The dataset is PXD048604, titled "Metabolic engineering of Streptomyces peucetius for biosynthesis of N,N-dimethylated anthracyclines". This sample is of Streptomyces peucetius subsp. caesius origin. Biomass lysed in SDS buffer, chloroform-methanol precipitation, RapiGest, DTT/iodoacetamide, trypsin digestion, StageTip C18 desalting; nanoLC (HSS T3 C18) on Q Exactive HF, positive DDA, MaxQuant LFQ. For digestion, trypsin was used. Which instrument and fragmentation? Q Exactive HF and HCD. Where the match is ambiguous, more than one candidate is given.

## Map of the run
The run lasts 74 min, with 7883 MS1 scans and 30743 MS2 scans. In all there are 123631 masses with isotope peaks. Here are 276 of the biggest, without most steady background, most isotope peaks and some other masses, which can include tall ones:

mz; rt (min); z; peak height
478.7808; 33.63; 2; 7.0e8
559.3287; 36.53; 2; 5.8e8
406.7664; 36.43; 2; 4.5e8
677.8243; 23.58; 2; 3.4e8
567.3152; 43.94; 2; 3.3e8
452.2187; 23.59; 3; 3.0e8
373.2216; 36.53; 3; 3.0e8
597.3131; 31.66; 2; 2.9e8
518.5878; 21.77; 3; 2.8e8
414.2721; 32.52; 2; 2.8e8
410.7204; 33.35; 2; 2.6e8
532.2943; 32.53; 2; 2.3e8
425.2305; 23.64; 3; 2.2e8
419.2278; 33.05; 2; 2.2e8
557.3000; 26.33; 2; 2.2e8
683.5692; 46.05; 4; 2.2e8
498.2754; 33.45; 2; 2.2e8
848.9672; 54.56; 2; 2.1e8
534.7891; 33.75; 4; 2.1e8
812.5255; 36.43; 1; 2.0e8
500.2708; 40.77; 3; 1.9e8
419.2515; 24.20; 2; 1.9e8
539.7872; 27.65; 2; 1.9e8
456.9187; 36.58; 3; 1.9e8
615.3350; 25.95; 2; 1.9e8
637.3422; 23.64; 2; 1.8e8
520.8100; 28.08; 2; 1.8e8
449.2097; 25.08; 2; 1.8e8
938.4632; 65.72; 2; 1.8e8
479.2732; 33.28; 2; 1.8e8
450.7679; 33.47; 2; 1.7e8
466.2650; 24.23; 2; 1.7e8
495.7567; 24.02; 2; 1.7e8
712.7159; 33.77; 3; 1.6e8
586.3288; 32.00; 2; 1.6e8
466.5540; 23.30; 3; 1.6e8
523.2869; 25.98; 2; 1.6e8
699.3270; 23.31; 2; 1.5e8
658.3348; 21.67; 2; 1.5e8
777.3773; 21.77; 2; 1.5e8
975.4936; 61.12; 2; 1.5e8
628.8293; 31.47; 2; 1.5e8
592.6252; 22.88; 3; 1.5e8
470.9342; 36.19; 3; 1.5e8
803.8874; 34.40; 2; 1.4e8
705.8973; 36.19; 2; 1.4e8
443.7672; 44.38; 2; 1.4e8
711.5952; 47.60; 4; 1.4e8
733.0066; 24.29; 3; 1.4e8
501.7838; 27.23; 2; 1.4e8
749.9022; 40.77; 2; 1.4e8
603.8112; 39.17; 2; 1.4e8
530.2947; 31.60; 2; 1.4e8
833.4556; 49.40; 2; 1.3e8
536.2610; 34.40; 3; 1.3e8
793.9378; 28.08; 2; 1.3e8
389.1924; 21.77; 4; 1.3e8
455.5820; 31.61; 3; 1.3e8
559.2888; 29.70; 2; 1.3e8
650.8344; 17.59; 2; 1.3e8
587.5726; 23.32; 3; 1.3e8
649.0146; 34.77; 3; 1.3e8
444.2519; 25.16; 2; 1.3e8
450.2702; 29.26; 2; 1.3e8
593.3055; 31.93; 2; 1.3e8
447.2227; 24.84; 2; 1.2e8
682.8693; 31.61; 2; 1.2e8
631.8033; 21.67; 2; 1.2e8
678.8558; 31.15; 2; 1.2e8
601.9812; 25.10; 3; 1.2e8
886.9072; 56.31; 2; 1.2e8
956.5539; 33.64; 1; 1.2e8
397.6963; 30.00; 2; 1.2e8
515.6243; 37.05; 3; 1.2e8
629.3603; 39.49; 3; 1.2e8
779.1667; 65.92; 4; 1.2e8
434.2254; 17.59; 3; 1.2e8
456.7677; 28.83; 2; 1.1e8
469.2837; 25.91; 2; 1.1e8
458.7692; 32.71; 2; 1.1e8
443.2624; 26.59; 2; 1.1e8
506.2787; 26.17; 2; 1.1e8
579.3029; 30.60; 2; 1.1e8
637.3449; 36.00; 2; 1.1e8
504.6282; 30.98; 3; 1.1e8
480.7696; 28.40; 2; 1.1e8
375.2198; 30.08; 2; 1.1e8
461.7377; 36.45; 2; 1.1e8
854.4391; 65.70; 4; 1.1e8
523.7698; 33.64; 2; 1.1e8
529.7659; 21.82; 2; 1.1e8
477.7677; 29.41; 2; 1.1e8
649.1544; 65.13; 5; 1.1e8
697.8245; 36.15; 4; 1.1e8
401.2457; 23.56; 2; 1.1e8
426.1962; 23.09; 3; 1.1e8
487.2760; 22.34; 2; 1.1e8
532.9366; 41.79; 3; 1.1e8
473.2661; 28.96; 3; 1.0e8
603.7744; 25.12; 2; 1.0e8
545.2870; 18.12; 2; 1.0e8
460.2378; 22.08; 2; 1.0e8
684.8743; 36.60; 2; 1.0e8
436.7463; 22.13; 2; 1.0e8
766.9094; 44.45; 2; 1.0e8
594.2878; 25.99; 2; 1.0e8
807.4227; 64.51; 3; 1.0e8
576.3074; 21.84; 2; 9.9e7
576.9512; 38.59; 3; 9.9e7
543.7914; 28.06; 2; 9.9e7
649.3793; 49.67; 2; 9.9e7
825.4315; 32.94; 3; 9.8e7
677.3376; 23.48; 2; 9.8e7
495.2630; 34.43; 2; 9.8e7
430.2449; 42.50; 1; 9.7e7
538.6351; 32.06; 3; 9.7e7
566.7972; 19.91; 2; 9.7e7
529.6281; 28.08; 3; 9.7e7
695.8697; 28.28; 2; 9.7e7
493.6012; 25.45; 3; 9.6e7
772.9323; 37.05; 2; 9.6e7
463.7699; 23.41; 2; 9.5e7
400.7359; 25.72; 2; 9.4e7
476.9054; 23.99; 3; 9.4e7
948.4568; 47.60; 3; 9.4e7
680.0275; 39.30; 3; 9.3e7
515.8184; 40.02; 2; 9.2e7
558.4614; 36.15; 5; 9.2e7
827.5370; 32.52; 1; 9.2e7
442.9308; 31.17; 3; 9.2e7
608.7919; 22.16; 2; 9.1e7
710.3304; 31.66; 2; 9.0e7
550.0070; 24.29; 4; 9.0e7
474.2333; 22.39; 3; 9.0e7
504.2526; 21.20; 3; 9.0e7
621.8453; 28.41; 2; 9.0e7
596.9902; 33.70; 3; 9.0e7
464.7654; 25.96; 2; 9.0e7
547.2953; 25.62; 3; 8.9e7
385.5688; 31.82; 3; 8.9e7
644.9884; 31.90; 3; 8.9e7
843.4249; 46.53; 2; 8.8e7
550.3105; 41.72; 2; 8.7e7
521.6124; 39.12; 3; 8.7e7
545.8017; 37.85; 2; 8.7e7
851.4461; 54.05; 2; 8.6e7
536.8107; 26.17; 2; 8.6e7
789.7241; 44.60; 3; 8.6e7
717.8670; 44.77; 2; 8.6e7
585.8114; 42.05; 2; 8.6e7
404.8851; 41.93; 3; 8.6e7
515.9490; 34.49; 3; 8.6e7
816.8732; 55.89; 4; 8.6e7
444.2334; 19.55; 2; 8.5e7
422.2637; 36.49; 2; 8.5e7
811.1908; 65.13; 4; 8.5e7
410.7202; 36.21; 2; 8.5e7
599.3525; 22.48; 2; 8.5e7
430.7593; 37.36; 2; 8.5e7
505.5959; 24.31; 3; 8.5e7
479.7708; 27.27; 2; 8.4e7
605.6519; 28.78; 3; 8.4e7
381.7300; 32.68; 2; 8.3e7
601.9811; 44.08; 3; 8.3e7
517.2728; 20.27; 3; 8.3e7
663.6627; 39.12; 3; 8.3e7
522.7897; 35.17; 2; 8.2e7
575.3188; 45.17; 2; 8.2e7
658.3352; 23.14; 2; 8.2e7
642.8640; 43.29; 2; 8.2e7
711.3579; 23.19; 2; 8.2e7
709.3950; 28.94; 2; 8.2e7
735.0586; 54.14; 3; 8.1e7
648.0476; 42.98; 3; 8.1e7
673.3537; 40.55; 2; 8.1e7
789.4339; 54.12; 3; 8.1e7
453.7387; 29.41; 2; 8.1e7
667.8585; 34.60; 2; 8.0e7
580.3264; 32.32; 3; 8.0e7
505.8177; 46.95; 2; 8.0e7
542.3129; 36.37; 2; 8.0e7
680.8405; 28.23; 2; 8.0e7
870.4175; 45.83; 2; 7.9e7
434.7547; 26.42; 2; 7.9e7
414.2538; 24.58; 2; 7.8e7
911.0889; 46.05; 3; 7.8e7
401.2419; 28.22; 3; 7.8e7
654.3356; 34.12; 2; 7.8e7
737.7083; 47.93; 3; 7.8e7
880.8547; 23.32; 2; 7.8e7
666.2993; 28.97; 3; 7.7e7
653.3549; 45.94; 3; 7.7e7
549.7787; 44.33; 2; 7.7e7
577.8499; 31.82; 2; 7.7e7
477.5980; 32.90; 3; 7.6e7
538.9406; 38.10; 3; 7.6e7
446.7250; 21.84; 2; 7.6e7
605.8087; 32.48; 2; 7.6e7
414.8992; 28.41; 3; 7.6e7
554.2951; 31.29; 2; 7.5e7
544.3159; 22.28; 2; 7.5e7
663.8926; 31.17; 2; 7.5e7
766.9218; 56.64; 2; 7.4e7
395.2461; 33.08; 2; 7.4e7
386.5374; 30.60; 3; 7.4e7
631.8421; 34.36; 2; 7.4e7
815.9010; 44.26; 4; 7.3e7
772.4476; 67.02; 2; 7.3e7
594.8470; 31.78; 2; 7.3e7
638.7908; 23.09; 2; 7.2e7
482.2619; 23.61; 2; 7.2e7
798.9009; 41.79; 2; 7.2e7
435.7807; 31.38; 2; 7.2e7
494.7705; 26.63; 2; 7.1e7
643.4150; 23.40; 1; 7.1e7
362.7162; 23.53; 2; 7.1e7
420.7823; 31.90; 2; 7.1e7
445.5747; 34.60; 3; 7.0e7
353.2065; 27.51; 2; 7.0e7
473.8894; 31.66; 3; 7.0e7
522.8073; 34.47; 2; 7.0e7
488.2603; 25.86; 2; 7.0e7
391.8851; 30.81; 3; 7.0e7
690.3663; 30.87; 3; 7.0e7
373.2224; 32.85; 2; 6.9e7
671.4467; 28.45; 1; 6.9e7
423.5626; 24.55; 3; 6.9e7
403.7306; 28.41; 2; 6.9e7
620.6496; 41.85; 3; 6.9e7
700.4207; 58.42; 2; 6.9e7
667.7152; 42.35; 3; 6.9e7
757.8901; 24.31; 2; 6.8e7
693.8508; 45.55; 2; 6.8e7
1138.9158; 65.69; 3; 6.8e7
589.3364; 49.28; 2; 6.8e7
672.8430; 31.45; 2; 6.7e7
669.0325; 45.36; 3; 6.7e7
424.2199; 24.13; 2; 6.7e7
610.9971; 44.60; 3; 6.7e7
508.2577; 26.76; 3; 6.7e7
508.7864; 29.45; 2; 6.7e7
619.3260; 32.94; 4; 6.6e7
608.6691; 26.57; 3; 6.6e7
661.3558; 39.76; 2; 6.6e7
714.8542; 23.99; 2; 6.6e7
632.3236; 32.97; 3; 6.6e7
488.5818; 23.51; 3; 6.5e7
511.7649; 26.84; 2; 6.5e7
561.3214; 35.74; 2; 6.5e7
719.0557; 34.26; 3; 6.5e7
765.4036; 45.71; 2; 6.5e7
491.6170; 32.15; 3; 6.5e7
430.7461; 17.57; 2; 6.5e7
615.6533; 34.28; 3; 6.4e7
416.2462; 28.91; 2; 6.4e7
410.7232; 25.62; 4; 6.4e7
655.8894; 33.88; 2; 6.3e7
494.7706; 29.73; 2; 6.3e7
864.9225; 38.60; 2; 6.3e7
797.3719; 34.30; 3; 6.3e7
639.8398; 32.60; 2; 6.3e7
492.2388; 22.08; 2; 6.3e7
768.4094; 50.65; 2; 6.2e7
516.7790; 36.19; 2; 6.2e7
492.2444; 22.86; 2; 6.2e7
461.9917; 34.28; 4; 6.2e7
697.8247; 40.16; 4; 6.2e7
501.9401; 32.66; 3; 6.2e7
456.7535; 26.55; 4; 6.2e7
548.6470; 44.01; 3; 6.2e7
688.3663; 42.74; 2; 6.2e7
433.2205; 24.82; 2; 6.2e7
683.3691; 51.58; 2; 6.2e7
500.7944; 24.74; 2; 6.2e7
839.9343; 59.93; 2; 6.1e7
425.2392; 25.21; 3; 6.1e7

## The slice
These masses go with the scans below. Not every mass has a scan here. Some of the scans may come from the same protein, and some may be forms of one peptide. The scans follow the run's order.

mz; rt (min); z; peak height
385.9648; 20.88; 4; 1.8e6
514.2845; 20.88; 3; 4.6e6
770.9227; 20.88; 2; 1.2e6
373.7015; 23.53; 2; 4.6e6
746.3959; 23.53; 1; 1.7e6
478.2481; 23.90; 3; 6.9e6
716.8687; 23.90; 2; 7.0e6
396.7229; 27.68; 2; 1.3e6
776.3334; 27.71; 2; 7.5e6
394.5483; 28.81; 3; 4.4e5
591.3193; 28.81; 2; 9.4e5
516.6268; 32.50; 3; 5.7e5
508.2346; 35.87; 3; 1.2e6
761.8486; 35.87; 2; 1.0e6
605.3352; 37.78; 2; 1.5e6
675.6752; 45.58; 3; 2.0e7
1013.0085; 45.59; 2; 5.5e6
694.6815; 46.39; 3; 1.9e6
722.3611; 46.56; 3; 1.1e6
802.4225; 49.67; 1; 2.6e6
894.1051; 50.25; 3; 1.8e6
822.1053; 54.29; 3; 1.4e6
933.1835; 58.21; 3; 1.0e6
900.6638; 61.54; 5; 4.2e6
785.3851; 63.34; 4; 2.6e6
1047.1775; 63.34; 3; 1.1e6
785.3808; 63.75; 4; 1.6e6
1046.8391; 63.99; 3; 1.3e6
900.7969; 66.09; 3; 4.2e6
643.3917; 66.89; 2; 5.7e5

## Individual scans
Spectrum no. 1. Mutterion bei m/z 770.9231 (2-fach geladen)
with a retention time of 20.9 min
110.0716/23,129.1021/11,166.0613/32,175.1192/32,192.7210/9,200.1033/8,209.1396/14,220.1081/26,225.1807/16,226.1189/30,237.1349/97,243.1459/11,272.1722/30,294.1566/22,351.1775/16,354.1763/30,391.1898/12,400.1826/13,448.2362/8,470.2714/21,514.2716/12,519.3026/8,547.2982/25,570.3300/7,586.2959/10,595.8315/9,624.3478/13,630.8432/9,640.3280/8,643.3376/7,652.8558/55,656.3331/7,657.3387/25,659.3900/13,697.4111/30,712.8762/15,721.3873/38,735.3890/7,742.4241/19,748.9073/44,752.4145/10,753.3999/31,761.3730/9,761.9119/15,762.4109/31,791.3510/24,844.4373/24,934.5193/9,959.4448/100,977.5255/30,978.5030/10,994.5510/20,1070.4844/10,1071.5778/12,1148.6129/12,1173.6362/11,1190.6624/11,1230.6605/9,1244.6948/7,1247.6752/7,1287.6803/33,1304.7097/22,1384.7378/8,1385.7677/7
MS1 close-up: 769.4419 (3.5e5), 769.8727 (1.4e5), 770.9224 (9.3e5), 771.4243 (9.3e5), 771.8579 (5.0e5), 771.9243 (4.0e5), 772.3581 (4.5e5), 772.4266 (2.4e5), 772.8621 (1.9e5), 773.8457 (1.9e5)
Top hit: VHGGPVPAEARPTPR, near certain, 99%
Peak labels:
H immonium	110.07
y1+	175.12
a2+	209.14
b2+	237.13
y2+	272.17
b3+	294.16
b4+	351.18
b5+	448.24
y4+	470.27
a6+	519.30
b6+	547.30
y11++	595.83
y12++	624.35
y13++	652.86
y6+	697.41
y14-NH3++	712.88
y14++	721.39
parent-H2O++	761.91
parent-NH3++	762.41
b9+	844.44
y9-NH3+	977.53
y9+	994.55
b11+	1071.58
y11-NH3+	1173.64
y11+	1190.66
y12-NH3+	1230.66
y12+	1247.68
y13-NH3+	1287.68
y13+	1304.71

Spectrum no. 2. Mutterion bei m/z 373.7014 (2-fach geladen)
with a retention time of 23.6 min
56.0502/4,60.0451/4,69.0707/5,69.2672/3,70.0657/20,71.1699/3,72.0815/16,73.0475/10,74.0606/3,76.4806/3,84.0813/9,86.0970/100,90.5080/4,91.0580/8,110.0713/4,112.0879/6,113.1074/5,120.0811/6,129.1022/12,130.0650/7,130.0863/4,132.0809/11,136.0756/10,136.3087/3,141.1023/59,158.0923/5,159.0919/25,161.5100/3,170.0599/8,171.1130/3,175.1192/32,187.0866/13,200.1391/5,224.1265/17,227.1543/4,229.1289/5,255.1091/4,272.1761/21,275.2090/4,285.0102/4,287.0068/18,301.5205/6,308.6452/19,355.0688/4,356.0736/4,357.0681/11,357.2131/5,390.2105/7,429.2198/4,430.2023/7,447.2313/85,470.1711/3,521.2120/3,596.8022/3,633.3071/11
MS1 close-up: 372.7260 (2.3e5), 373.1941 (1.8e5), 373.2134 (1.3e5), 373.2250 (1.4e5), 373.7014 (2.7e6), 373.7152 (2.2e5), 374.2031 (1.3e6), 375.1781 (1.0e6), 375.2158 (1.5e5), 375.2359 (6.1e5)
Top hit: IWGGSAR, very likely, 85%
Peak labels:
S immonium	60.05
L/I immonium	86.10
R-NH3 immonium	112.09
y1-NH3+	158.09
W immonium	159.09
y1+	175.12
y2-NH3+	229.13
a2+	272.18
y6-NH3++	308.65
y4+	390.21
y5-H2O+	429.22
y5-NH3+	430.20
y5+	447.23
y6+	633.31

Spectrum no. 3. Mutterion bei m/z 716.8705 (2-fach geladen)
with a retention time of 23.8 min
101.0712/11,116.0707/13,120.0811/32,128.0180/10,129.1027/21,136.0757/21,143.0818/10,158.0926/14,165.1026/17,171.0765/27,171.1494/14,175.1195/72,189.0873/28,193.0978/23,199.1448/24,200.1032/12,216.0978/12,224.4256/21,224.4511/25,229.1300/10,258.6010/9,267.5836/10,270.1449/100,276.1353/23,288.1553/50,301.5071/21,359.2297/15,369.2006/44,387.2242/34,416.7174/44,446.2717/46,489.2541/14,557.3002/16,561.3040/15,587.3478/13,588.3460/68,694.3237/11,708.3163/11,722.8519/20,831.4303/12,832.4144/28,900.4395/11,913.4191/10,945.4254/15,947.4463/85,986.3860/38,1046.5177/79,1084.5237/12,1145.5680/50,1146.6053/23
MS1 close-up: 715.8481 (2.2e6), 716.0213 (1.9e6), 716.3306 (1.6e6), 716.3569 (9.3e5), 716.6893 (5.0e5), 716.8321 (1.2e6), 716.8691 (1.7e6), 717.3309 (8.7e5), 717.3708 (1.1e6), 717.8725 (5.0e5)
Top hit: STVVVDEDGKVER, near certain, 99%
From: thioredoxin-dependent peroxiredoxin (bcp, A0ABY6I8L9)
Peak labels:
y1-NH3+	158.09
b2-H2O+	171.08
internal-VV-CO	171.15
y1+	175.12
b2+	189.09
internal-VV	199.14
b3-H2O+	270.14
b3+	288.16
a4+	359.23
b4+	387.22
y7++	416.72
y5+	588.35
y7+	832.41
y8+	947.45
y9+	1046.52
y10+	1145.57

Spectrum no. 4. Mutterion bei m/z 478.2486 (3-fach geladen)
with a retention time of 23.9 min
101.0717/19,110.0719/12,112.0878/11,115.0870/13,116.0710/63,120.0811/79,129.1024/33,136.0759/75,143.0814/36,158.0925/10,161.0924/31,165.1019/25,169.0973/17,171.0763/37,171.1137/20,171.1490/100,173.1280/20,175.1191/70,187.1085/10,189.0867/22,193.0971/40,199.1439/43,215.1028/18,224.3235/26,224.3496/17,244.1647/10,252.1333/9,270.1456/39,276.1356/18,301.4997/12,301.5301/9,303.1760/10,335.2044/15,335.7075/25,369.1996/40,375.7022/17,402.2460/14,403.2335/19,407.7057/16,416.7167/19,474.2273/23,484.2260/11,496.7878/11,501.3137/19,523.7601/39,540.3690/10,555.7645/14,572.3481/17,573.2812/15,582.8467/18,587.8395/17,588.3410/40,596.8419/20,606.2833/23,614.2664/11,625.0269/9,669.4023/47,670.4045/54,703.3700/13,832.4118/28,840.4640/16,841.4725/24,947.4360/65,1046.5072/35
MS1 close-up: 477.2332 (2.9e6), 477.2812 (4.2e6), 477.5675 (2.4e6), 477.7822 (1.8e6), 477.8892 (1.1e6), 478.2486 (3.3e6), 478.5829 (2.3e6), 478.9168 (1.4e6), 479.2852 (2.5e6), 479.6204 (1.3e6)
Same neutral mass as scan 3, at another charge and at about the same time. Shared peaks include scan 3's b2+, y1+, y5+, y7+, y7++, y8+ and y9+.
Top hit: STVVVDEDGKVER, near certain, 99%
From: thioredoxin-dependent peroxiredoxin (bcp, A0ABY6I8L9)
Peak labels:
R-NH3 immonium	112.09
y1-NH3+	158.09
a2+	161.09
b2-H2O+	171.08
y1+	175.12
b2+	189.09
b3-H2O+	270.15
y3+	403.23
y7-H2O++	407.71
y7++	416.72
y8++	474.23
y9++	523.76
y5+	588.34
y6+	703.37
y7+	832.41
y8+	947.44
y9+	1046.51

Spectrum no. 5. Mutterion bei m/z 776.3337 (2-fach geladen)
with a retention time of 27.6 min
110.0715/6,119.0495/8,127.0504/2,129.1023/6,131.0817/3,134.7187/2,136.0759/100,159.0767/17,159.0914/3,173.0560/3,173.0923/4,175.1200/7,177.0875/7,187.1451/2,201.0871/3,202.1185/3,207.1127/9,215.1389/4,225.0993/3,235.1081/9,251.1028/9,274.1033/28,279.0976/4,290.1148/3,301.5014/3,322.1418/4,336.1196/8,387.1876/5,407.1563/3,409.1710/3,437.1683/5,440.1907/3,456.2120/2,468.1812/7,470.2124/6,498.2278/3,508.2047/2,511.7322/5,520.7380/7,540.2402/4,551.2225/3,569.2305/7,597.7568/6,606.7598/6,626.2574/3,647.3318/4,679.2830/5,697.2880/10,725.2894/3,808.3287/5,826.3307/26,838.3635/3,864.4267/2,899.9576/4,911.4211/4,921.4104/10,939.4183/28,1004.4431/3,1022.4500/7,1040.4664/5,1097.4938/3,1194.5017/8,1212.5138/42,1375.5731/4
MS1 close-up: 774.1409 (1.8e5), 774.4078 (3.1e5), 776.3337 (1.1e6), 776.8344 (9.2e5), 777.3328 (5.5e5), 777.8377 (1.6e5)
Top hit: TGDGHTGAELTGDYAS, near certain, 99%
Peak labels:
H immonium	110.07
a2+	131.08
Y immonium	136.08
b2+	159.08
internal-GD	173.06
internal-AE-CO	173.09
y2+	177.09
internal-LT-CO	187.15
internal-AE	201.09
internal-YA-CO	207.11
internal-LT	215.14
internal-YA	235.11
internal-DY-CO	251.10
b3+	274.10
internal-DY	279.10
y3-H2O+	322.14
internal-GDY	336.12
internal-LTGD	387.19
internal-GDYA	407.16
y4-H2O+	437.17
a5+	440.19
b5+	468.18
b10++	470.21
b11-H2O++	511.73
b11++	520.74
b12-H2O++	540.24
b6-H2O+	551.22
b6+	569.23
b13-H2O++	597.76
b13++	606.76
b7+	626.26
b8-H2O+	679.28
b8+	697.29
b9-H2O+	808.33
b9+	826.33
a10+	911.42
b10-H2O+	921.41
b10+	939.42
b11-H2O+	1022.45
b11+	1040.47
b12+	1097.49
b13-H2O+	1194.50
b13+	1212.51
b14+	1375.57

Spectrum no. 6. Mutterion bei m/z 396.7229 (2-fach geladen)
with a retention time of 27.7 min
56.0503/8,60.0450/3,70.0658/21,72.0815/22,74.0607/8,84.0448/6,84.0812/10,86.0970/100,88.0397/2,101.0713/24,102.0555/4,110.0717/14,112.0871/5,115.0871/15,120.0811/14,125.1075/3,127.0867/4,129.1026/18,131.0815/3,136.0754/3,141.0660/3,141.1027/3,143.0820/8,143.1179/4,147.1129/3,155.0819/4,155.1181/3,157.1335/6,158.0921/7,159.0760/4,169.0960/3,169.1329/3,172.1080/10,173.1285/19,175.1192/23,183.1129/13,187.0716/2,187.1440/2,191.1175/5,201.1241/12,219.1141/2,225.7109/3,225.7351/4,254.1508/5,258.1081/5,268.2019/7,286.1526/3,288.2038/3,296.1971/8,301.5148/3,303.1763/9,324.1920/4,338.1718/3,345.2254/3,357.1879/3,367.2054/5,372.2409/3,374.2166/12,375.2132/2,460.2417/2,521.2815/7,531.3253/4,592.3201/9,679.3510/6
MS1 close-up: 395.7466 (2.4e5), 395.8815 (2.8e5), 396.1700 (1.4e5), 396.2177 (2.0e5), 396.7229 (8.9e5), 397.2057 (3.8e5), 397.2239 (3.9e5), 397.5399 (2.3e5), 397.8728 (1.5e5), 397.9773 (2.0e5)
Top hit: LSAFAGAR, near certain, 99%
Peak labels:
S immonium	60.05
L/I immonium	86.10
R-NH3 immonium	112.09
F immonium	120.08
internal-SA-CO	131.08
internal-SA-H2O	141.07
y1-NH3+	158.09
internal-SA	159.08
a2+	173.13
y1+	175.12
b2-H2O+	183.11
internal-AF-CO	191.12
b2+	201.12
internal-AF	219.11
b3-H2O+	254.15
y3-NH3+	286.15
y3+	303.18
y4-NH3+	357.19
y4+	374.22
y5+	521.28
y6+	592.32
y7+	679.35

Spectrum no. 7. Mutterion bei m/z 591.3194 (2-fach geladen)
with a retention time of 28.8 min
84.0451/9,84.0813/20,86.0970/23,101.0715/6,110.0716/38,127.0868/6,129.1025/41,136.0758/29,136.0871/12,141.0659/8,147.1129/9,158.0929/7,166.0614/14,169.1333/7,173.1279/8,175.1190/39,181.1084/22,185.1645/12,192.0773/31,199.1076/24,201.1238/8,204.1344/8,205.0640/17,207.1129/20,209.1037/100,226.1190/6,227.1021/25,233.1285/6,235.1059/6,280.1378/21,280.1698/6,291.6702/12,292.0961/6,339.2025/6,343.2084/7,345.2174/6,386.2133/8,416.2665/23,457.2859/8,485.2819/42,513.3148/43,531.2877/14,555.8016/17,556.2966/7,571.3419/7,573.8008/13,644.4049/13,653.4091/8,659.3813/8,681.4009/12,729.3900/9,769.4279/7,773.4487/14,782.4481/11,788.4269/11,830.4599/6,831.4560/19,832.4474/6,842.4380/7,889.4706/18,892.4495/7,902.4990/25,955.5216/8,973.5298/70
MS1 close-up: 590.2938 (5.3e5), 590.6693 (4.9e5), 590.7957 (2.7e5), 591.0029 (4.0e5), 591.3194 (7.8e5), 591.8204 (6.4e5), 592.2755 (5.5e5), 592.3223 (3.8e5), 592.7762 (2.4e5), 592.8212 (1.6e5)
Top hit: AHAEELLATAR, near certain, 99%
From: DNA repair protein RecN (recN, A0ABY6I302)
Peak labels:
E-H2O immonium	84.05
L/I immonium	86.10
H immonium	110.07
y1-NH3+	158.09
y1+	175.12
a2+	181.11
b2+	209.10
b3+	280.14
y5-H2O+	513.31
y10++	555.80
y6+	644.40
y7+	773.45
y8+	902.50
y9-H2O+	955.52
y9+	973.53

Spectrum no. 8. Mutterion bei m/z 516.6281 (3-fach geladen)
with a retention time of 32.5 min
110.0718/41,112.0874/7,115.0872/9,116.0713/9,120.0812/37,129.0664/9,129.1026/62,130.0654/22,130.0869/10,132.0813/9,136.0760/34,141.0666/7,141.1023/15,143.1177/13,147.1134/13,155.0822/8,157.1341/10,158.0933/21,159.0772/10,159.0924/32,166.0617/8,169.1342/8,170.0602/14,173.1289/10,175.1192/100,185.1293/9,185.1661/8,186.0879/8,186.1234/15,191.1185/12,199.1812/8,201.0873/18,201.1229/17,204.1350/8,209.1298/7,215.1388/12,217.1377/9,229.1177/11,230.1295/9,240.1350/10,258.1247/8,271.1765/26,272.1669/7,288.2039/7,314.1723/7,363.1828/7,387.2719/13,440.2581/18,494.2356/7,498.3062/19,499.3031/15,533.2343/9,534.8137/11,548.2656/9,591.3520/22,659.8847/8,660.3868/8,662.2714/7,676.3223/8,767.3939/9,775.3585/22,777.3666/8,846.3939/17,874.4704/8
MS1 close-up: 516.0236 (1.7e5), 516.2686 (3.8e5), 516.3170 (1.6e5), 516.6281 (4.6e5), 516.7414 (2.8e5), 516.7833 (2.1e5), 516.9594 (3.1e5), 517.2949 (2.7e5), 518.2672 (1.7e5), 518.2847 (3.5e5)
Top hit: TGAHLARPEVEVLR, very likely, 95%
From: Diacylglycerol kinase family protein (OGH68_34855, A0ABY6IHB1)
Peak labels:
H immonium	110.07
R-NH3 immonium	112.09
b2-H2O+	141.07
y1-NH3+	158.09
b2+	159.08
y1+	175.12
y2-NH3+	271.18
y2+	288.20
y3+	387.27
y11+++	440.26
y4-H2O+	498.31
y9++	534.81
y10++	591.35
y11++	659.88
y11++ iso1	660.39

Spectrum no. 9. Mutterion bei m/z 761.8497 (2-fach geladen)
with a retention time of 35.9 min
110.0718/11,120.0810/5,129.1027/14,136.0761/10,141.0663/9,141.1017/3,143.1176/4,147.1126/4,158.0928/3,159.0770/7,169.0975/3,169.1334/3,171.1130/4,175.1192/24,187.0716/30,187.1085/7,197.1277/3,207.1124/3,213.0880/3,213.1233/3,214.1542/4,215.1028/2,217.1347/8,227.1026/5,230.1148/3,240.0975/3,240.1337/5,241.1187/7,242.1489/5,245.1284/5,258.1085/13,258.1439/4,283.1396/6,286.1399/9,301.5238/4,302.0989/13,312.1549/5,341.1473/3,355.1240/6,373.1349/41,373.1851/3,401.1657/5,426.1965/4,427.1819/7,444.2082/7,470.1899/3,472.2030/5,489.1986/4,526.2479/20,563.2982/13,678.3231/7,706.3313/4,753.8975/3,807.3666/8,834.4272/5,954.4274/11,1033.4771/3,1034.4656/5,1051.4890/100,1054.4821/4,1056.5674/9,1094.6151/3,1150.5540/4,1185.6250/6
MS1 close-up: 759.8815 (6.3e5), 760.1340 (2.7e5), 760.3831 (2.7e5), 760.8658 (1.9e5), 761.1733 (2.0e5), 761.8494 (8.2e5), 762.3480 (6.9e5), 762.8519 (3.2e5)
Top hit: ADADVPFEDMKER, near certain, 99%
Peak labels:
F immonium	120.08
y1-NH3+	158.09
a2+	159.08
internal-VP-CO	169.13
y1+	175.12
b2+	187.07
internal-DV-CO	187.11
internal-VP	197.13
internal-DV	215.10
internal-PF-CO	217.13
a3+	230.11
b3-H2O+	240.10
internal-KE-H2O	240.13
internal-PF	245.13
b3+	258.11
internal-KE	258.14
internal-ADV	286.14
internal-DAD	302.10
internal-DVP	312.15
b4-H2O+	355.12
b4+	373.13
internal-DADV	401.17
a5+	444.21
b5+	472.20
internal-PFED	489.20
y8++	526.25
y4+	563.30
y5+	678.32
y6+	807.37
y7+	954.43
y8-H2O+	1033.48
y8-NH3+	1034.47
y8+	1051.49
y9+	1150.55

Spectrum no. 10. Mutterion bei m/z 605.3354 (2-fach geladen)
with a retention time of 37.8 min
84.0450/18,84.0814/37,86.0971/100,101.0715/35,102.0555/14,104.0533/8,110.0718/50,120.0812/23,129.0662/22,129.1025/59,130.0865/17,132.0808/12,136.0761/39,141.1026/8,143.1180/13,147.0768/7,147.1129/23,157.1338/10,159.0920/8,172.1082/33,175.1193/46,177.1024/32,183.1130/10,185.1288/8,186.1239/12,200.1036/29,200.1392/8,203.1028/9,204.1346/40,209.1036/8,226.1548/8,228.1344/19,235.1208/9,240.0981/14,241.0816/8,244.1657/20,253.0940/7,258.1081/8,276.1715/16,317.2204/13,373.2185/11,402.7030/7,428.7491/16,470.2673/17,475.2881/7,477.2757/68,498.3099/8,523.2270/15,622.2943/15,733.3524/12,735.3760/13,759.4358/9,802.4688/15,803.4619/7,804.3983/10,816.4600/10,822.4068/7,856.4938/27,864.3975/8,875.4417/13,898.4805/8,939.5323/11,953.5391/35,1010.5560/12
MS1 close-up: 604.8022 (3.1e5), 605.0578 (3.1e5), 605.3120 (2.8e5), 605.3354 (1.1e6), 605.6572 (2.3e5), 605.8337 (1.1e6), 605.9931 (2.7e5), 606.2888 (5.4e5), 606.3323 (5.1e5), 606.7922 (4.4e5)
Top hit: unknown

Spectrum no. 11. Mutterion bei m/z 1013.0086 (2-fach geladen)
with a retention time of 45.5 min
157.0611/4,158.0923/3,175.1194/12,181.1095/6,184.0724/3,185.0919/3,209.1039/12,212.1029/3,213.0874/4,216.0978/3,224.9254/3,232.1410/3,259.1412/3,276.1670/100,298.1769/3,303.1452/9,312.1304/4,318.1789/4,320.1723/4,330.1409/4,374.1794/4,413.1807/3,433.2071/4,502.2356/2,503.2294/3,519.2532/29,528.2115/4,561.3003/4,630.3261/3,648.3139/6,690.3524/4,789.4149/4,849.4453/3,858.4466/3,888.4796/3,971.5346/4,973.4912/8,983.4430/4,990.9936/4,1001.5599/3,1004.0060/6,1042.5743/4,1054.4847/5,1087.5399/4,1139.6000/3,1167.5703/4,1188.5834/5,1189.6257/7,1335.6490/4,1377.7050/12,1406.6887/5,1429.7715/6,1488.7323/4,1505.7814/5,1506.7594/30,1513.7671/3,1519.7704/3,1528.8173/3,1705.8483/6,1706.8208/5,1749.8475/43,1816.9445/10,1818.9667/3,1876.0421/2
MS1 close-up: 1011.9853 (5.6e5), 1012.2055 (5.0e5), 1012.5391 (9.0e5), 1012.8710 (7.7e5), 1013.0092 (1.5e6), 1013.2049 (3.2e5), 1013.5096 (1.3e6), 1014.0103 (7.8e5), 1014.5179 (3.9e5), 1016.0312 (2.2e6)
Top hit: YRAEQPILAFTTDQDTR, near certain, 99%
Peak labels:
y1-NH3+	158.09
y1+	175.12
y2-NH3+	259.14
y2+	276.17
b2-NH3+	303.15
b2+	320.17
b3-NH3+	374.18
b4-H2O+	502.24
b4-NH3+	503.23
y4+	519.25
b5+	648.31
b7+	858.45
b8+	971.53
y8+	983.44
parent-H2O++	1004.01
b9+	1042.57
y9+	1054.48
y10+	1167.57
b10+	1189.63
y12+	1377.71
b13-H2O+	1488.73
y13+	1505.78
b13+	1506.76
y15+	1705.85
b15+	1749.85

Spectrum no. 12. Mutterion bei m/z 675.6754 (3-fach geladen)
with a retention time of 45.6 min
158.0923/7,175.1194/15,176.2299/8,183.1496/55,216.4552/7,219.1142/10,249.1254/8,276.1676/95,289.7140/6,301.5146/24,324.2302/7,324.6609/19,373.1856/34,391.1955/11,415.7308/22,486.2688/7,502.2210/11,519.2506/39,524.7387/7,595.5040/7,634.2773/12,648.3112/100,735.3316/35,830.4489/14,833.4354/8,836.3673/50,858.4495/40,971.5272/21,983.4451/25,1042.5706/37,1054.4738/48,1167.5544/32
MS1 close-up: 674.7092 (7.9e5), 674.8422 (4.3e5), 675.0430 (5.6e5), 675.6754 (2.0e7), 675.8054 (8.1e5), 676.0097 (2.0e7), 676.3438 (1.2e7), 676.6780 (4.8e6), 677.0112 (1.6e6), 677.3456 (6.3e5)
Same neutral mass as scan 11, in a different charge state and at about the same time. Recurring here: that scan's b8+, b9+, y1+, y2+, y4+, y8+, y9+ and y10+.
Top hit: YRAEQPILAFTTDQDTR, near certain, 99%
Peak labels:
y1-NH3+	158.09
y1+	175.12
internal-AF	219.11
internal-FT	249.13
y2+	276.17
internal-PIL	324.23
b5++	324.66
b6++	373.19
y3+	391.20
b8++	486.27
y4-NH3+	502.22
y4+	519.25
y5+	634.28
b5+	648.31
y6+	735.33
a7+	830.45
y7+	836.37
b7+	858.45
b8+	971.53
y8+	983.45
b9+	1042.57
y9+	1054.47
y10+	1167.55

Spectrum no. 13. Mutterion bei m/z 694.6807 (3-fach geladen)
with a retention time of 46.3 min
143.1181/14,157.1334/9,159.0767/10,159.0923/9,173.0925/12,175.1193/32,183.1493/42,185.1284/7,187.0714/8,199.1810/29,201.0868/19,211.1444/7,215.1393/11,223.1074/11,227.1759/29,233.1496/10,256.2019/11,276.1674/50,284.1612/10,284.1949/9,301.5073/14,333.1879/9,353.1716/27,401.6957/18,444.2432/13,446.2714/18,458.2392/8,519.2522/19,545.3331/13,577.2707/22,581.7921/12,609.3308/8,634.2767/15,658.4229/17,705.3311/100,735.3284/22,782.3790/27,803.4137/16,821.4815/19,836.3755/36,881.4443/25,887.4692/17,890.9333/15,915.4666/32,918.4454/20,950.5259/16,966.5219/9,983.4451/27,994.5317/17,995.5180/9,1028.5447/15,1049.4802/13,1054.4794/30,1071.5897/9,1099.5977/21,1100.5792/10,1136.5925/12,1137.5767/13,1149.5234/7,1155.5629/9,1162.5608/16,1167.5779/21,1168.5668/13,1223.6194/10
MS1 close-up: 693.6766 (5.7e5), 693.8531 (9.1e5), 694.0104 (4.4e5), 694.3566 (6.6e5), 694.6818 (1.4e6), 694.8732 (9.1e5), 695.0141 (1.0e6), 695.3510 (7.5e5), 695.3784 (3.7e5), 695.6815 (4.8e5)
Relative to scan 12, the neutral mass is about 57.02 Da heavier. The peaks in common include scan 12's y2+, y4+, y5+, y6+, y7+, y8+, y9+ and y10+. Moved by the same mass, divided by the ion's charge: scan 12's b5+ to 705.33, b5++ to 353.17, b6++ to 401.70, b7+ to 915.47, b8+ to 1028.54.
Top hit: [Carbamidomethyl]-YRAEQPILAFTTDQDTR, toss-up, 60%; alternatively YRAE[Carbamidomethyl]QPILAFTTDQDTR, long shot, 5%
Peak labels (first sequence):
internal-LA-CO	157.13
internal-AE-CO	173.09
y1+	175.12
internal-PI-CO	183.15
internal-LA	185.13
internal-IL-CO	199.18
internal-AE	201.09
internal-PI	211.14
internal-IL	227.18
y2+	276.17
b5++	353.17
b6++	401.70
b7++	458.24
y4+	519.25
b4+	577.27
y5+	634.28
b5+	705.33
y6+	735.33
y7+	836.38
a7+	887.47
b7+	915.47
y8+	983.45
b8+	1028.54
y9+	1054.48
a9+	1071.59
b9+	1099.60
y10+	1167.58

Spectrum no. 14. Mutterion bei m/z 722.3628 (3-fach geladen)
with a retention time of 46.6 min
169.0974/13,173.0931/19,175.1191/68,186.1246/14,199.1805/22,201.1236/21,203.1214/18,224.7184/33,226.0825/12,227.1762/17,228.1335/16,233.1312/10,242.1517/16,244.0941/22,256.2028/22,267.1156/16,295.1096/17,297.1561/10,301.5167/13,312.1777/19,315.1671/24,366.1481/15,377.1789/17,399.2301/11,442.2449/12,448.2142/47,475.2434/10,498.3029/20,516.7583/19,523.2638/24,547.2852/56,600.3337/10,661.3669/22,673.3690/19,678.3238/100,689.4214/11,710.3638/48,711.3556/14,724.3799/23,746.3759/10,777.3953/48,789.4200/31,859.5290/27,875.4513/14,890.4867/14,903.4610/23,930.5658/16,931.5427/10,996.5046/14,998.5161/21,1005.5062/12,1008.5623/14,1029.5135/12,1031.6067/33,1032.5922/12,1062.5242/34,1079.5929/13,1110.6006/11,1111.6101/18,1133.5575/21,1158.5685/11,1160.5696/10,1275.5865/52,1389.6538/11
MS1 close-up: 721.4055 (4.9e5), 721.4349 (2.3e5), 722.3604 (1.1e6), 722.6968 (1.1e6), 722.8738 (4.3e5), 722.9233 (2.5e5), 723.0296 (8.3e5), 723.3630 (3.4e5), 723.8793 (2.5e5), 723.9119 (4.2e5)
Top hit: VRELYQNEAGDLVMVASDR, near certain, 99%
Peak labels:
y1+	175.12
internal-NE-H2O	226.08
internal-NE	244.09
y3+	377.18
y4+	448.21
b4+	498.30
b8++	516.76
y5+	547.29
b5+	661.37
y6+	678.32
y7+	777.40
b6+	789.42
y8+	890.49
b7+	903.46
y9+	1005.51
y10+	1062.52
y11+	1133.56
b10+	1160.57
b11+	1275.59

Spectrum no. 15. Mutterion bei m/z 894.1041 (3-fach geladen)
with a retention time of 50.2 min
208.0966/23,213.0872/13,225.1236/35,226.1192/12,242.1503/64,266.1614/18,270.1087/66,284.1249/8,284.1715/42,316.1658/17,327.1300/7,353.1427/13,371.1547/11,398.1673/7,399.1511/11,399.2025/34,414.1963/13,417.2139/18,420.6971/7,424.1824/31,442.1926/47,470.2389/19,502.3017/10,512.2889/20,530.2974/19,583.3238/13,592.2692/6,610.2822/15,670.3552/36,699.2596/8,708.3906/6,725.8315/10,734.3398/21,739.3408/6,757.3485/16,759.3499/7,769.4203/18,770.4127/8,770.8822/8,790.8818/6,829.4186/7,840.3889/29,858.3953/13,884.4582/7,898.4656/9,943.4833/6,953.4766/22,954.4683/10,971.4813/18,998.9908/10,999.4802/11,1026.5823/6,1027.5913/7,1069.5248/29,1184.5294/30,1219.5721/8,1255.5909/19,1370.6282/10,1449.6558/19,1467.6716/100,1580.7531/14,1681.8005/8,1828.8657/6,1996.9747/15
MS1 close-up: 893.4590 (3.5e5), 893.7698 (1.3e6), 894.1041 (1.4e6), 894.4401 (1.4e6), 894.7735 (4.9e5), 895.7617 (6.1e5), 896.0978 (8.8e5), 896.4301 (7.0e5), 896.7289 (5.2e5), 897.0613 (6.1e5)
Top hit: LQPGDTAPAFTLPDADGNEVSLADHK with an M+1 precursor, near certain, 99%
From: thioredoxin-dependent peroxiredoxin (bcp, A0ABY6I8L9)
Peak labels:
internal-PD	213.09
b2-NH3+	225.12
internal-QP	226.12
b2+	242.15
y2-H2O+	266.16
internal-PGD	270.11
internal-PDA	284.12
y2+	284.17
internal-PAF	316.17
internal-PGDT	371.15
internal-QPGD	398.17
internal-PDAD	399.15
y3+	399.20
internal-PAFT	417.21
internal-PGDTA	442.19
y4+	470.24
internal-PAFTL	530.30
y5+	583.32
y6+	670.36
y14-NH3++	725.83
y14++	734.34
y7+	769.42
y15++	790.88
y8+	898.47
y19++	998.99
y10+	1069.52
y24++	1219.57
y12+	1255.59
y13+	1370.63
y14-H2O+	1449.66
y14+	1467.67
y15+	1580.75
y16+	1681.80
y17+	1828.87
y19+	1996.97

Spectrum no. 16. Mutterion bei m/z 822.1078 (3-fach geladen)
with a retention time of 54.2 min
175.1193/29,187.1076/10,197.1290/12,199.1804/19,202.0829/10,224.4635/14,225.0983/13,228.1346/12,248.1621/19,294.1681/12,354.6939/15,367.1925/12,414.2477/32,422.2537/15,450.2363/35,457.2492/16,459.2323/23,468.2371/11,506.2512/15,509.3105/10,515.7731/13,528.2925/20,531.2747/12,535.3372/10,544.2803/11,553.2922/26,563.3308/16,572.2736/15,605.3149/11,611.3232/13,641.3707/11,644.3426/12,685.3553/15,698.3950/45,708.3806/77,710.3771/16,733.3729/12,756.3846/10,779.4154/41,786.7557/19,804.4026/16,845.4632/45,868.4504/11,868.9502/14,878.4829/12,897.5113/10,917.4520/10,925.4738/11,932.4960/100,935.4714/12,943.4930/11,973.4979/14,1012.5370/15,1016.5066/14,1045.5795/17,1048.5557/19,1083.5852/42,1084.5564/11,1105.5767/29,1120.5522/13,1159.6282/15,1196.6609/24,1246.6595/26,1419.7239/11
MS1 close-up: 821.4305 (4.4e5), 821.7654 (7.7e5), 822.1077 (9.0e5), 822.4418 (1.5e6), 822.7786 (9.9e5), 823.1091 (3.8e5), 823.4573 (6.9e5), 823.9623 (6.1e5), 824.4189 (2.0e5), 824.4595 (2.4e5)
Top hit: RHPDVQTTLGLSNISFGLNPAAR, near certain, 99%
Peak labels:
y1+	175.12
b3-H2O++	187.11
internal-SN	202.08
internal-VQ	228.13
b2+	294.17
b6++	367.19
y4+	414.25
b8-H2O++	459.23
b8++	468.24
b4+	506.25
b9-H2O++	515.77
y5+	528.29
b10-H2O++	544.28
b10++	553.29
b5+	605.31
y6+	641.37
b12-H2O++	644.34
y7+	698.40
b13++	710.38
b6+	733.37
y8+	845.46
b8-H2O+	917.45
y9+	932.50
b8+	935.47
y10+	1045.58
b9+	1048.56
b10+	1105.58
y11+	1159.63
y12+	1246.66
b13+	1419.72

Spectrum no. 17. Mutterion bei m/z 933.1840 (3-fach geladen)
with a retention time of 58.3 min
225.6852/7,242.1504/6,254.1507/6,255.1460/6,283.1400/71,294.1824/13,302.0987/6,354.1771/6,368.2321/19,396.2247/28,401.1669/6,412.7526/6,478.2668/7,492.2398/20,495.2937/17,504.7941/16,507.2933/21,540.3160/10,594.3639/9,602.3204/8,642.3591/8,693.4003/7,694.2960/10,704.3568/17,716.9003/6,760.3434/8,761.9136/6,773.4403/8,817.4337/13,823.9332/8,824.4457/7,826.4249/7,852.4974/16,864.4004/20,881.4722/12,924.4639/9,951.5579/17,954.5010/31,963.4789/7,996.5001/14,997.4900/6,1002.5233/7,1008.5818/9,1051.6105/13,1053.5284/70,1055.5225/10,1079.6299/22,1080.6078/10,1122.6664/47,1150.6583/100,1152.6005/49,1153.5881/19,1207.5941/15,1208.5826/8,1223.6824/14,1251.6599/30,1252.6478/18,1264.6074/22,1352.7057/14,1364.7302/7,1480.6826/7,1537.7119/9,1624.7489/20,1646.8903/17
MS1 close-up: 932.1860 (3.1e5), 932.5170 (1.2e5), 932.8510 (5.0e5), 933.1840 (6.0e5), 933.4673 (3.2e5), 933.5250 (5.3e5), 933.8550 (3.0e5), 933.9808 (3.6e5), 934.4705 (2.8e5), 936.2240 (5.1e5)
Top hit: IGDRISPLVGAAPGQIVVGDSTSVNVFK with an M+1 precursor, near certain, 99%
Peak labels:
internal-QI	242.15
y4++	254.15
internal-PGQ	283.14
y2+	294.18
internal-APGQ	354.18
internal-PGQI	396.22
internal-PGQIV	495.29
b10++	504.79
y4+	507.29
b11++	540.32
internal-PGQIVV	594.36
b6+	642.36
y6+	693.40
b15++	716.90
b16++	773.44
y16++	823.93
b8+	852.50
y8+	881.47
b9+	951.56
y9+	996.50
b10+	1008.58
y10+	1053.53
b11+	1079.63
a12+	1122.67
b12+	1150.66
y11+	1152.60
y12+	1251.66
y13+	1364.73
y16+	1646.89

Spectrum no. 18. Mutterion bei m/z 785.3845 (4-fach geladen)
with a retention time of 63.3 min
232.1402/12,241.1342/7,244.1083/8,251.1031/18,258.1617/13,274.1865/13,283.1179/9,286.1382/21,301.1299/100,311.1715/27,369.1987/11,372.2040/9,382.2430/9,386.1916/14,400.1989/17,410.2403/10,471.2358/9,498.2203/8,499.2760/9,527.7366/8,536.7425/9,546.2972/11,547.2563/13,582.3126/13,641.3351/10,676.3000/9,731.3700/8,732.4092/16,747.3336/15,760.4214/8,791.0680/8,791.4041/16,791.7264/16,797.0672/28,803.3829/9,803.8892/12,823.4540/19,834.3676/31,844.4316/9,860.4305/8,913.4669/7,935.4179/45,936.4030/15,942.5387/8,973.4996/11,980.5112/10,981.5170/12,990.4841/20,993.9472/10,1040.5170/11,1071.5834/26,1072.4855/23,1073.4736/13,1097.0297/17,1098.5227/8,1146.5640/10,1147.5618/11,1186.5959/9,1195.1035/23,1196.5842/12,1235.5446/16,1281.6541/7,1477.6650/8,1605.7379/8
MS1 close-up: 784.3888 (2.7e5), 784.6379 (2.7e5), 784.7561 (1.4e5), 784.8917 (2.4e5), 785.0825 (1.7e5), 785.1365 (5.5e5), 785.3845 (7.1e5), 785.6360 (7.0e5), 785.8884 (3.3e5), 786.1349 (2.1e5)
Top hit: GGWVADYPVNVNFIKELYHTSAESNNGR with an M+1 precursor, near certain, 99%
Peak labels:
y2+	232.14
internal-GW	244.11
b3-H2O+	283.12
internal-VAD	286.14
b3+	301.13
internal-PVN	311.17
a4+	372.20
b4+	400.20
internal-PVNV	410.24
b5+	471.24
y10-H2O++	527.74
y10++	536.74
y5+	547.26
y6+	676.30
y7+	747.33
y21+++	797.07
y14++	803.38
y14++ iso1	803.89
y8+	834.37
y9+	935.42
y17++	990.48
y10+	1072.49
y19++	1097.03
y20++	1146.56
y21-NH3++	1186.60
y21++	1195.10
y11+	1235.54
y13+	1477.67
y14+	1605.74

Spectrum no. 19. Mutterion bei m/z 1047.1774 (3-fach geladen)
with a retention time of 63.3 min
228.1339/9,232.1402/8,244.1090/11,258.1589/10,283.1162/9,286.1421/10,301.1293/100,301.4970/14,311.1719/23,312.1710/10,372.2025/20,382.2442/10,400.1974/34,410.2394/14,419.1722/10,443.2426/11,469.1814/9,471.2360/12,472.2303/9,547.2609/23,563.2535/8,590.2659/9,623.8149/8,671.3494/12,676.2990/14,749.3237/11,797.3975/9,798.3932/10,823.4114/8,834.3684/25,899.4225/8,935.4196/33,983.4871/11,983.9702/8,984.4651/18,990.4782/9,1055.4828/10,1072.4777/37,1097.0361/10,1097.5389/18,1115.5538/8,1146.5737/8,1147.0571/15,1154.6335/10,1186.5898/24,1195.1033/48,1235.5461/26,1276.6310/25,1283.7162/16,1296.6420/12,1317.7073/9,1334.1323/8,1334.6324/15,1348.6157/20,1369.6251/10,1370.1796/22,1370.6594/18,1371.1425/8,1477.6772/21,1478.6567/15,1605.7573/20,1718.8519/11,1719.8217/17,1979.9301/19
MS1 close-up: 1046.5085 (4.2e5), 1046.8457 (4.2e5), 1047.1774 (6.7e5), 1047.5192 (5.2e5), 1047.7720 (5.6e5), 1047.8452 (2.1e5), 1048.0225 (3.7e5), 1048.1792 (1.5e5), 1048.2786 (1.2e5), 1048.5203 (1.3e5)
Top hit: GGWVADYPVNVNFIKELYHTSAESNNGR with an M+2 precursor, near certain, 99%
Peak labels:
y2+	232.14
internal-GW	244.11
b3-H2O+	283.12
internal-VAD	286.14
b3+	301.13
internal-PVN	311.17
a4+	372.20
b4+	400.20
internal-PVNV	410.24
a5+	443.24
b5+	471.24
y5+	547.26
internal-PVNVNF	671.35
y6+	676.30
b7+	749.32
y8+	834.37
y9+	935.42
y17++	990.48
y10+	1072.48
y19++	1097.04
y19++ iso1	1097.54
y20++	1146.57
y21-NH3++	1186.59
y21++	1195.10
y11+	1235.55
y22++	1276.63
y23++	1334.13
y23++ iso1	1334.63
y12+	1348.62
y13+	1477.68
y14+	1605.76
y15+	1718.85
y17+	1979.93

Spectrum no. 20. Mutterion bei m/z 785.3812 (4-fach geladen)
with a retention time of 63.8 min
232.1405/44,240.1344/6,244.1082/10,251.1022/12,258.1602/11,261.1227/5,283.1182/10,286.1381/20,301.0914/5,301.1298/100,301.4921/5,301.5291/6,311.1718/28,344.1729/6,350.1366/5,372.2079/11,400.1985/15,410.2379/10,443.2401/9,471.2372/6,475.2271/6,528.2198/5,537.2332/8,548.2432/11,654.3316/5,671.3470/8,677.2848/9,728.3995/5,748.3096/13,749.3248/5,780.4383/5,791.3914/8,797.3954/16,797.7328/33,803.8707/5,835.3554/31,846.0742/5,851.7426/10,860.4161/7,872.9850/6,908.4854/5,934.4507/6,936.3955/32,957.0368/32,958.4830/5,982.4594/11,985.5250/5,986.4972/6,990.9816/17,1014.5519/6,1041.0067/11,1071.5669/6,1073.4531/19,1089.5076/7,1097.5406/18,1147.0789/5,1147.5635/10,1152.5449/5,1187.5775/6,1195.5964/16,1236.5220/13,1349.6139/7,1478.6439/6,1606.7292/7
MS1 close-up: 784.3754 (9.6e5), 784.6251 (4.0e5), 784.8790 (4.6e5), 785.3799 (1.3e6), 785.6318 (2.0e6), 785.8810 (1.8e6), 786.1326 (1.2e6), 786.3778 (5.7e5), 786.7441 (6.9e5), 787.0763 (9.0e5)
Top hit: GGWVADYPVNVNFIKELYHTSAESNN[Deamidated]GR, near certain, 98%
Peak labels:
y2+	232.14
internal-GW	244.11
internal-YP	261.12
b3-H2O+	283.12
internal-VAD	286.14
b3+	301.13
internal-PVN	311.17
internal-ADY	350.14
b4+	400.20
internal-PVNV	410.24
a5+	443.24
b5+	471.24
internal-NVNF	475.23
y10-H2O++	528.22
y10++	537.23
y5+	548.24
internal-PVNVNF	671.35
y6+	677.28
y7+	748.31
b7+	749.32
y21+++	797.40
b21+++	797.73
y14++	803.87
y8+	835.36
y22+++	851.74
y15++	860.42
y9+	936.40
y17-NH3++	982.46
y17++	990.98
y10+	1073.45
y19++	1097.54
y20++	1147.08
b21-NH3++	1187.58
y21++	1195.60
y11+	1236.52
y12+	1349.61
y13+	1478.64
y14+	1606.73

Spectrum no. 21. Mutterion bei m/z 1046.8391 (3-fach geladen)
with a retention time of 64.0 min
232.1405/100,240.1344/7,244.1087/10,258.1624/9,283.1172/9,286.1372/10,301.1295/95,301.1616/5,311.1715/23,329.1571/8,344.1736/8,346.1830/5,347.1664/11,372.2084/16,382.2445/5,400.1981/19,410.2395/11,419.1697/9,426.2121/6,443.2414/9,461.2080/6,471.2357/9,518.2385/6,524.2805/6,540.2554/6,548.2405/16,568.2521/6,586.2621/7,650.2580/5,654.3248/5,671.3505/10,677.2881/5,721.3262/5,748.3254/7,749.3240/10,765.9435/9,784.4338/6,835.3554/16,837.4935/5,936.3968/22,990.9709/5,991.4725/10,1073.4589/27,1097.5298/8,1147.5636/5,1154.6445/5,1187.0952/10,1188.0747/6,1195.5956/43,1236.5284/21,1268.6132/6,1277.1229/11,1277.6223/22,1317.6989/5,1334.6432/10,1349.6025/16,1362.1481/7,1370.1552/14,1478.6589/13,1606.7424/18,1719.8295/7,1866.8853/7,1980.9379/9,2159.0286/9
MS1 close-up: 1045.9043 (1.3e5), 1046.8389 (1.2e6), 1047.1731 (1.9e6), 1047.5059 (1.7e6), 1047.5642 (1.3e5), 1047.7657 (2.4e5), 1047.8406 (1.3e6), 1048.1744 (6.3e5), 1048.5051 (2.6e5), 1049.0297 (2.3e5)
The same neutral mass as scan 20, at another charge and at about the same time. Shared peaks include that scan's y10+, y11+, y12+, y13+, y14+, y17++, y19++ and y21++.
Top hit: GGWVADYPVNVNFIKELYHTSAESNN[Deamidated]GR, very likely, 95%
Peak labels:
y2+	232.14
internal-GW	244.11
b3-H2O+	283.12
internal-VAD	286.14
b3+	301.13
internal-PVN	311.17
y3-H2O+	329.16
y3+	347.17
b4+	400.20
internal-PVNV	410.24
a5+	443.24
y4+	461.21
b5+	471.24
internal-PVNVN	524.28
y5+	548.24
b6-H2O+	568.25
b6+	586.26
internal-PVNVNF	671.35
y6+	677.29
a7+	721.33
y7+	748.33
b7+	749.32
y8+	835.36
y9+	936.40
y17++	990.97
y17++ iso1	991.47
y10+	1073.46
y19++	1097.53
b21-H2O++	1187.10
y21++	1195.60
y11+	1236.53
y22-NH3++	1268.61
y22++	1277.12
y22++ iso1	1277.62
y23++	1334.64
y12+	1349.60
y24++	1370.16
y13+	1478.66
y14+	1606.74
y15+	1719.83
y16+	1866.89
y17+	1980.94

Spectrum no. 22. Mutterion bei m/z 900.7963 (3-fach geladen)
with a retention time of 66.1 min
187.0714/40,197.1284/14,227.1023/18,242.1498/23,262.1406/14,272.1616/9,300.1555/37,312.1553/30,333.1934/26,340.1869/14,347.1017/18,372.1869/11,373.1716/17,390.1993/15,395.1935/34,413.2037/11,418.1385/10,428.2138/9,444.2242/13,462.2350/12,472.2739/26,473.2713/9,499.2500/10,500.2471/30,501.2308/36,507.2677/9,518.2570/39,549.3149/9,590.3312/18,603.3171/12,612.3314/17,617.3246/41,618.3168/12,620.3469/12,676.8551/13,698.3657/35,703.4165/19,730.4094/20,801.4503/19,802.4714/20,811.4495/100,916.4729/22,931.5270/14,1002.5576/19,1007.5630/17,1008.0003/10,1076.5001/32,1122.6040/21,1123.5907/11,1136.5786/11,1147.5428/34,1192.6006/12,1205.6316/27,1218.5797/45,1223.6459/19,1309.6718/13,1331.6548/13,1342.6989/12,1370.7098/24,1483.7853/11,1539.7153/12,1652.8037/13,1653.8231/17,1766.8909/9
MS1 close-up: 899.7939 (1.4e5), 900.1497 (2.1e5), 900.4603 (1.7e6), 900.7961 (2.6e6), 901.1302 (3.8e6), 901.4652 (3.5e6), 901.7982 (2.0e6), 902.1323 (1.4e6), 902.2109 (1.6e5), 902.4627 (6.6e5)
Top hit: DALQAAVQHIIDDGSYAEVLKEWK with an M+1 precursor, near certain, 99%
Peak labels:
b2+	187.07
internal-AAV	242.15
a3+	272.16
b3+	300.16
y2+	333.19
b4+	428.21
y3-H2O+	444.22
y3+	462.24
b5+	499.25
y4+	590.33
y10-NH3++	618.32
y5+	703.42
y6+	802.47
b9-H2O+	916.47
y7+	931.53
y8+	1002.56
y20++	1136.58
y11+	1309.67
y13+	1539.72
y14+	1652.80

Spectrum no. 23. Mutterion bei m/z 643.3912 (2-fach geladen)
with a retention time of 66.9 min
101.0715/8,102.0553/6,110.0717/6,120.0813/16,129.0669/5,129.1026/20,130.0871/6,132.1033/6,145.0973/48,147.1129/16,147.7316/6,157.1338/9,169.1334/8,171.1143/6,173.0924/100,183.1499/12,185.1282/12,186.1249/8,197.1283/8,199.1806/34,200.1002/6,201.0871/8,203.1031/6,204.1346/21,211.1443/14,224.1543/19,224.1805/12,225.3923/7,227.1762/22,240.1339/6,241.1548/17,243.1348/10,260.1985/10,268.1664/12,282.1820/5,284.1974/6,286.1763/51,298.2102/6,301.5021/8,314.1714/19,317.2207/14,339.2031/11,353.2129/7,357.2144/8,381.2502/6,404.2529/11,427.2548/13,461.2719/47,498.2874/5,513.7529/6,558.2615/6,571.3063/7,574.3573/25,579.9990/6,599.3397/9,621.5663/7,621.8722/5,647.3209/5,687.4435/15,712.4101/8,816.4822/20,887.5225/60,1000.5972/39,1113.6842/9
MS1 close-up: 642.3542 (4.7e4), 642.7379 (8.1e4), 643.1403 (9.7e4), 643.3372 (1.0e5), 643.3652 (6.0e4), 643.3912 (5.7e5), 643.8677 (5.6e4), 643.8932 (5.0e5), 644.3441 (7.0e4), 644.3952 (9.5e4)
Top hit: TAILAELIGSLGK, near certain, 99%
Peak labels:
E immonium	102.06
y1-H2O+	129.10
y1-NH3+	130.09
a2+	145.10
y1+	147.11
internal-AI-CO	157.13
internal-IG	171.11
b2+	173.09
internal-AI	185.13
y2-H2O+	186.12
internal-IL-CO	199.18
internal-AE	201.09
y2+	204.13
internal-IL	227.18
internal-EL	243.13
b3-H2O+	268.17
internal-LIG	284.20
b3+	286.18
internal-AIL	298.21
internal-LAE	314.17
y3+	317.22
b4-H2O+	381.25
y4+	404.25
internal-ILAE	427.25
y5+	461.27
y6+	574.36
b6+	599.34
y7+	687.44
y8+	816.48
y9+	887.52
y10+	1000.60
y11+	1113.68

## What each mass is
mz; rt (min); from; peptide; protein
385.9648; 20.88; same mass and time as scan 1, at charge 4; VHGGPVPAEARPTPR; -
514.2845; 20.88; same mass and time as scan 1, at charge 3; VHGGPVPAEARPTPR; -
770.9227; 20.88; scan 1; VHGGPVPAEARPTPR; -
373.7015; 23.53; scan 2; IWGGSAR; -
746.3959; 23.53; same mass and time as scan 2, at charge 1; IWGGSAR; -
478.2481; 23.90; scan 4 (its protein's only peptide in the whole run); STVVVDEDGKVER; bcp (rests on one peptide)
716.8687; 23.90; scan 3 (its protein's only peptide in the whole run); STVVVDEDGKVER; bcp (rests on one peptide)
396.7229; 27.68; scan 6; LSAFAGAR; -
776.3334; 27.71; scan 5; TGDGHTGAELTGDYAS; -
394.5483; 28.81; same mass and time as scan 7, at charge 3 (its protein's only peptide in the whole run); AHAEELLATAR; recN (rests on one peptide)
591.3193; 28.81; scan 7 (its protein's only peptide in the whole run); AHAEELLATAR; recN (rests on one peptide)
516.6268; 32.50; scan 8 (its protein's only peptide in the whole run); TGAHLARPEVEVLR; Diacylglycerol kinase family protein (A0ABY6IHB1) (rests on one peptide)
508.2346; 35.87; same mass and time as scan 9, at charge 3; ADADVPFEDMKER; -
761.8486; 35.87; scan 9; ADADVPFEDMKER; -
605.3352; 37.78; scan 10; not assigned; -
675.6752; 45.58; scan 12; YRAEQPILAFTTDQDTR; -
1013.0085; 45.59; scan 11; YRAEQPILAFTTDQDTR; -
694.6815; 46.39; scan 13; [Carbamidomethyl]-YRAEQPILAFTTDQDTR (uncertain); -
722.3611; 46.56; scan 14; VRELYQNEAGDLVMVASDR; -
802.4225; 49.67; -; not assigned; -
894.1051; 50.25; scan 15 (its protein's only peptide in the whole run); LQPGDTAPAFTLPDADGNEVSLADHK with an M+1 precursor; bcp (rests on one peptide)
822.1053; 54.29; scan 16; RHPDVQTTLGLSNISFGLNPAAR; -
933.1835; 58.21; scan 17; IGDRISPLVGAAPGQIVVGDSTSVNVFK with an M+1 precursor; -
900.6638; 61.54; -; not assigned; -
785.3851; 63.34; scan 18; GGWVADYPVNVNFIKELYHTSAESNNGR with an M+1 precursor; -
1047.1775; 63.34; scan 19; GGWVADYPVNVNFIKELYHTSAESNNGR with an M+2 precursor; -
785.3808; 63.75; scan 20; GGWVADYPVNVNFIKELYHTSAESNN[Deamidated]GR; -
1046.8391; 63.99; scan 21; GGWVADYPVNVNFIKELYHTSAESNN[Deamidated]GR; -
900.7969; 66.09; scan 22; DALQAAVQHIIDDGSYAEVLKEWK with an M+1 precursor; -
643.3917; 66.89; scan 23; TAILAELIGSLGK; -

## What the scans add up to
- Scans 3, 4 and 15: 2 peptides of thioredoxin-dependent peroxiredoxin (bcp, A0ABY6I8L9). These scans cover residues 5-30 and 123-135 of its 155 residues.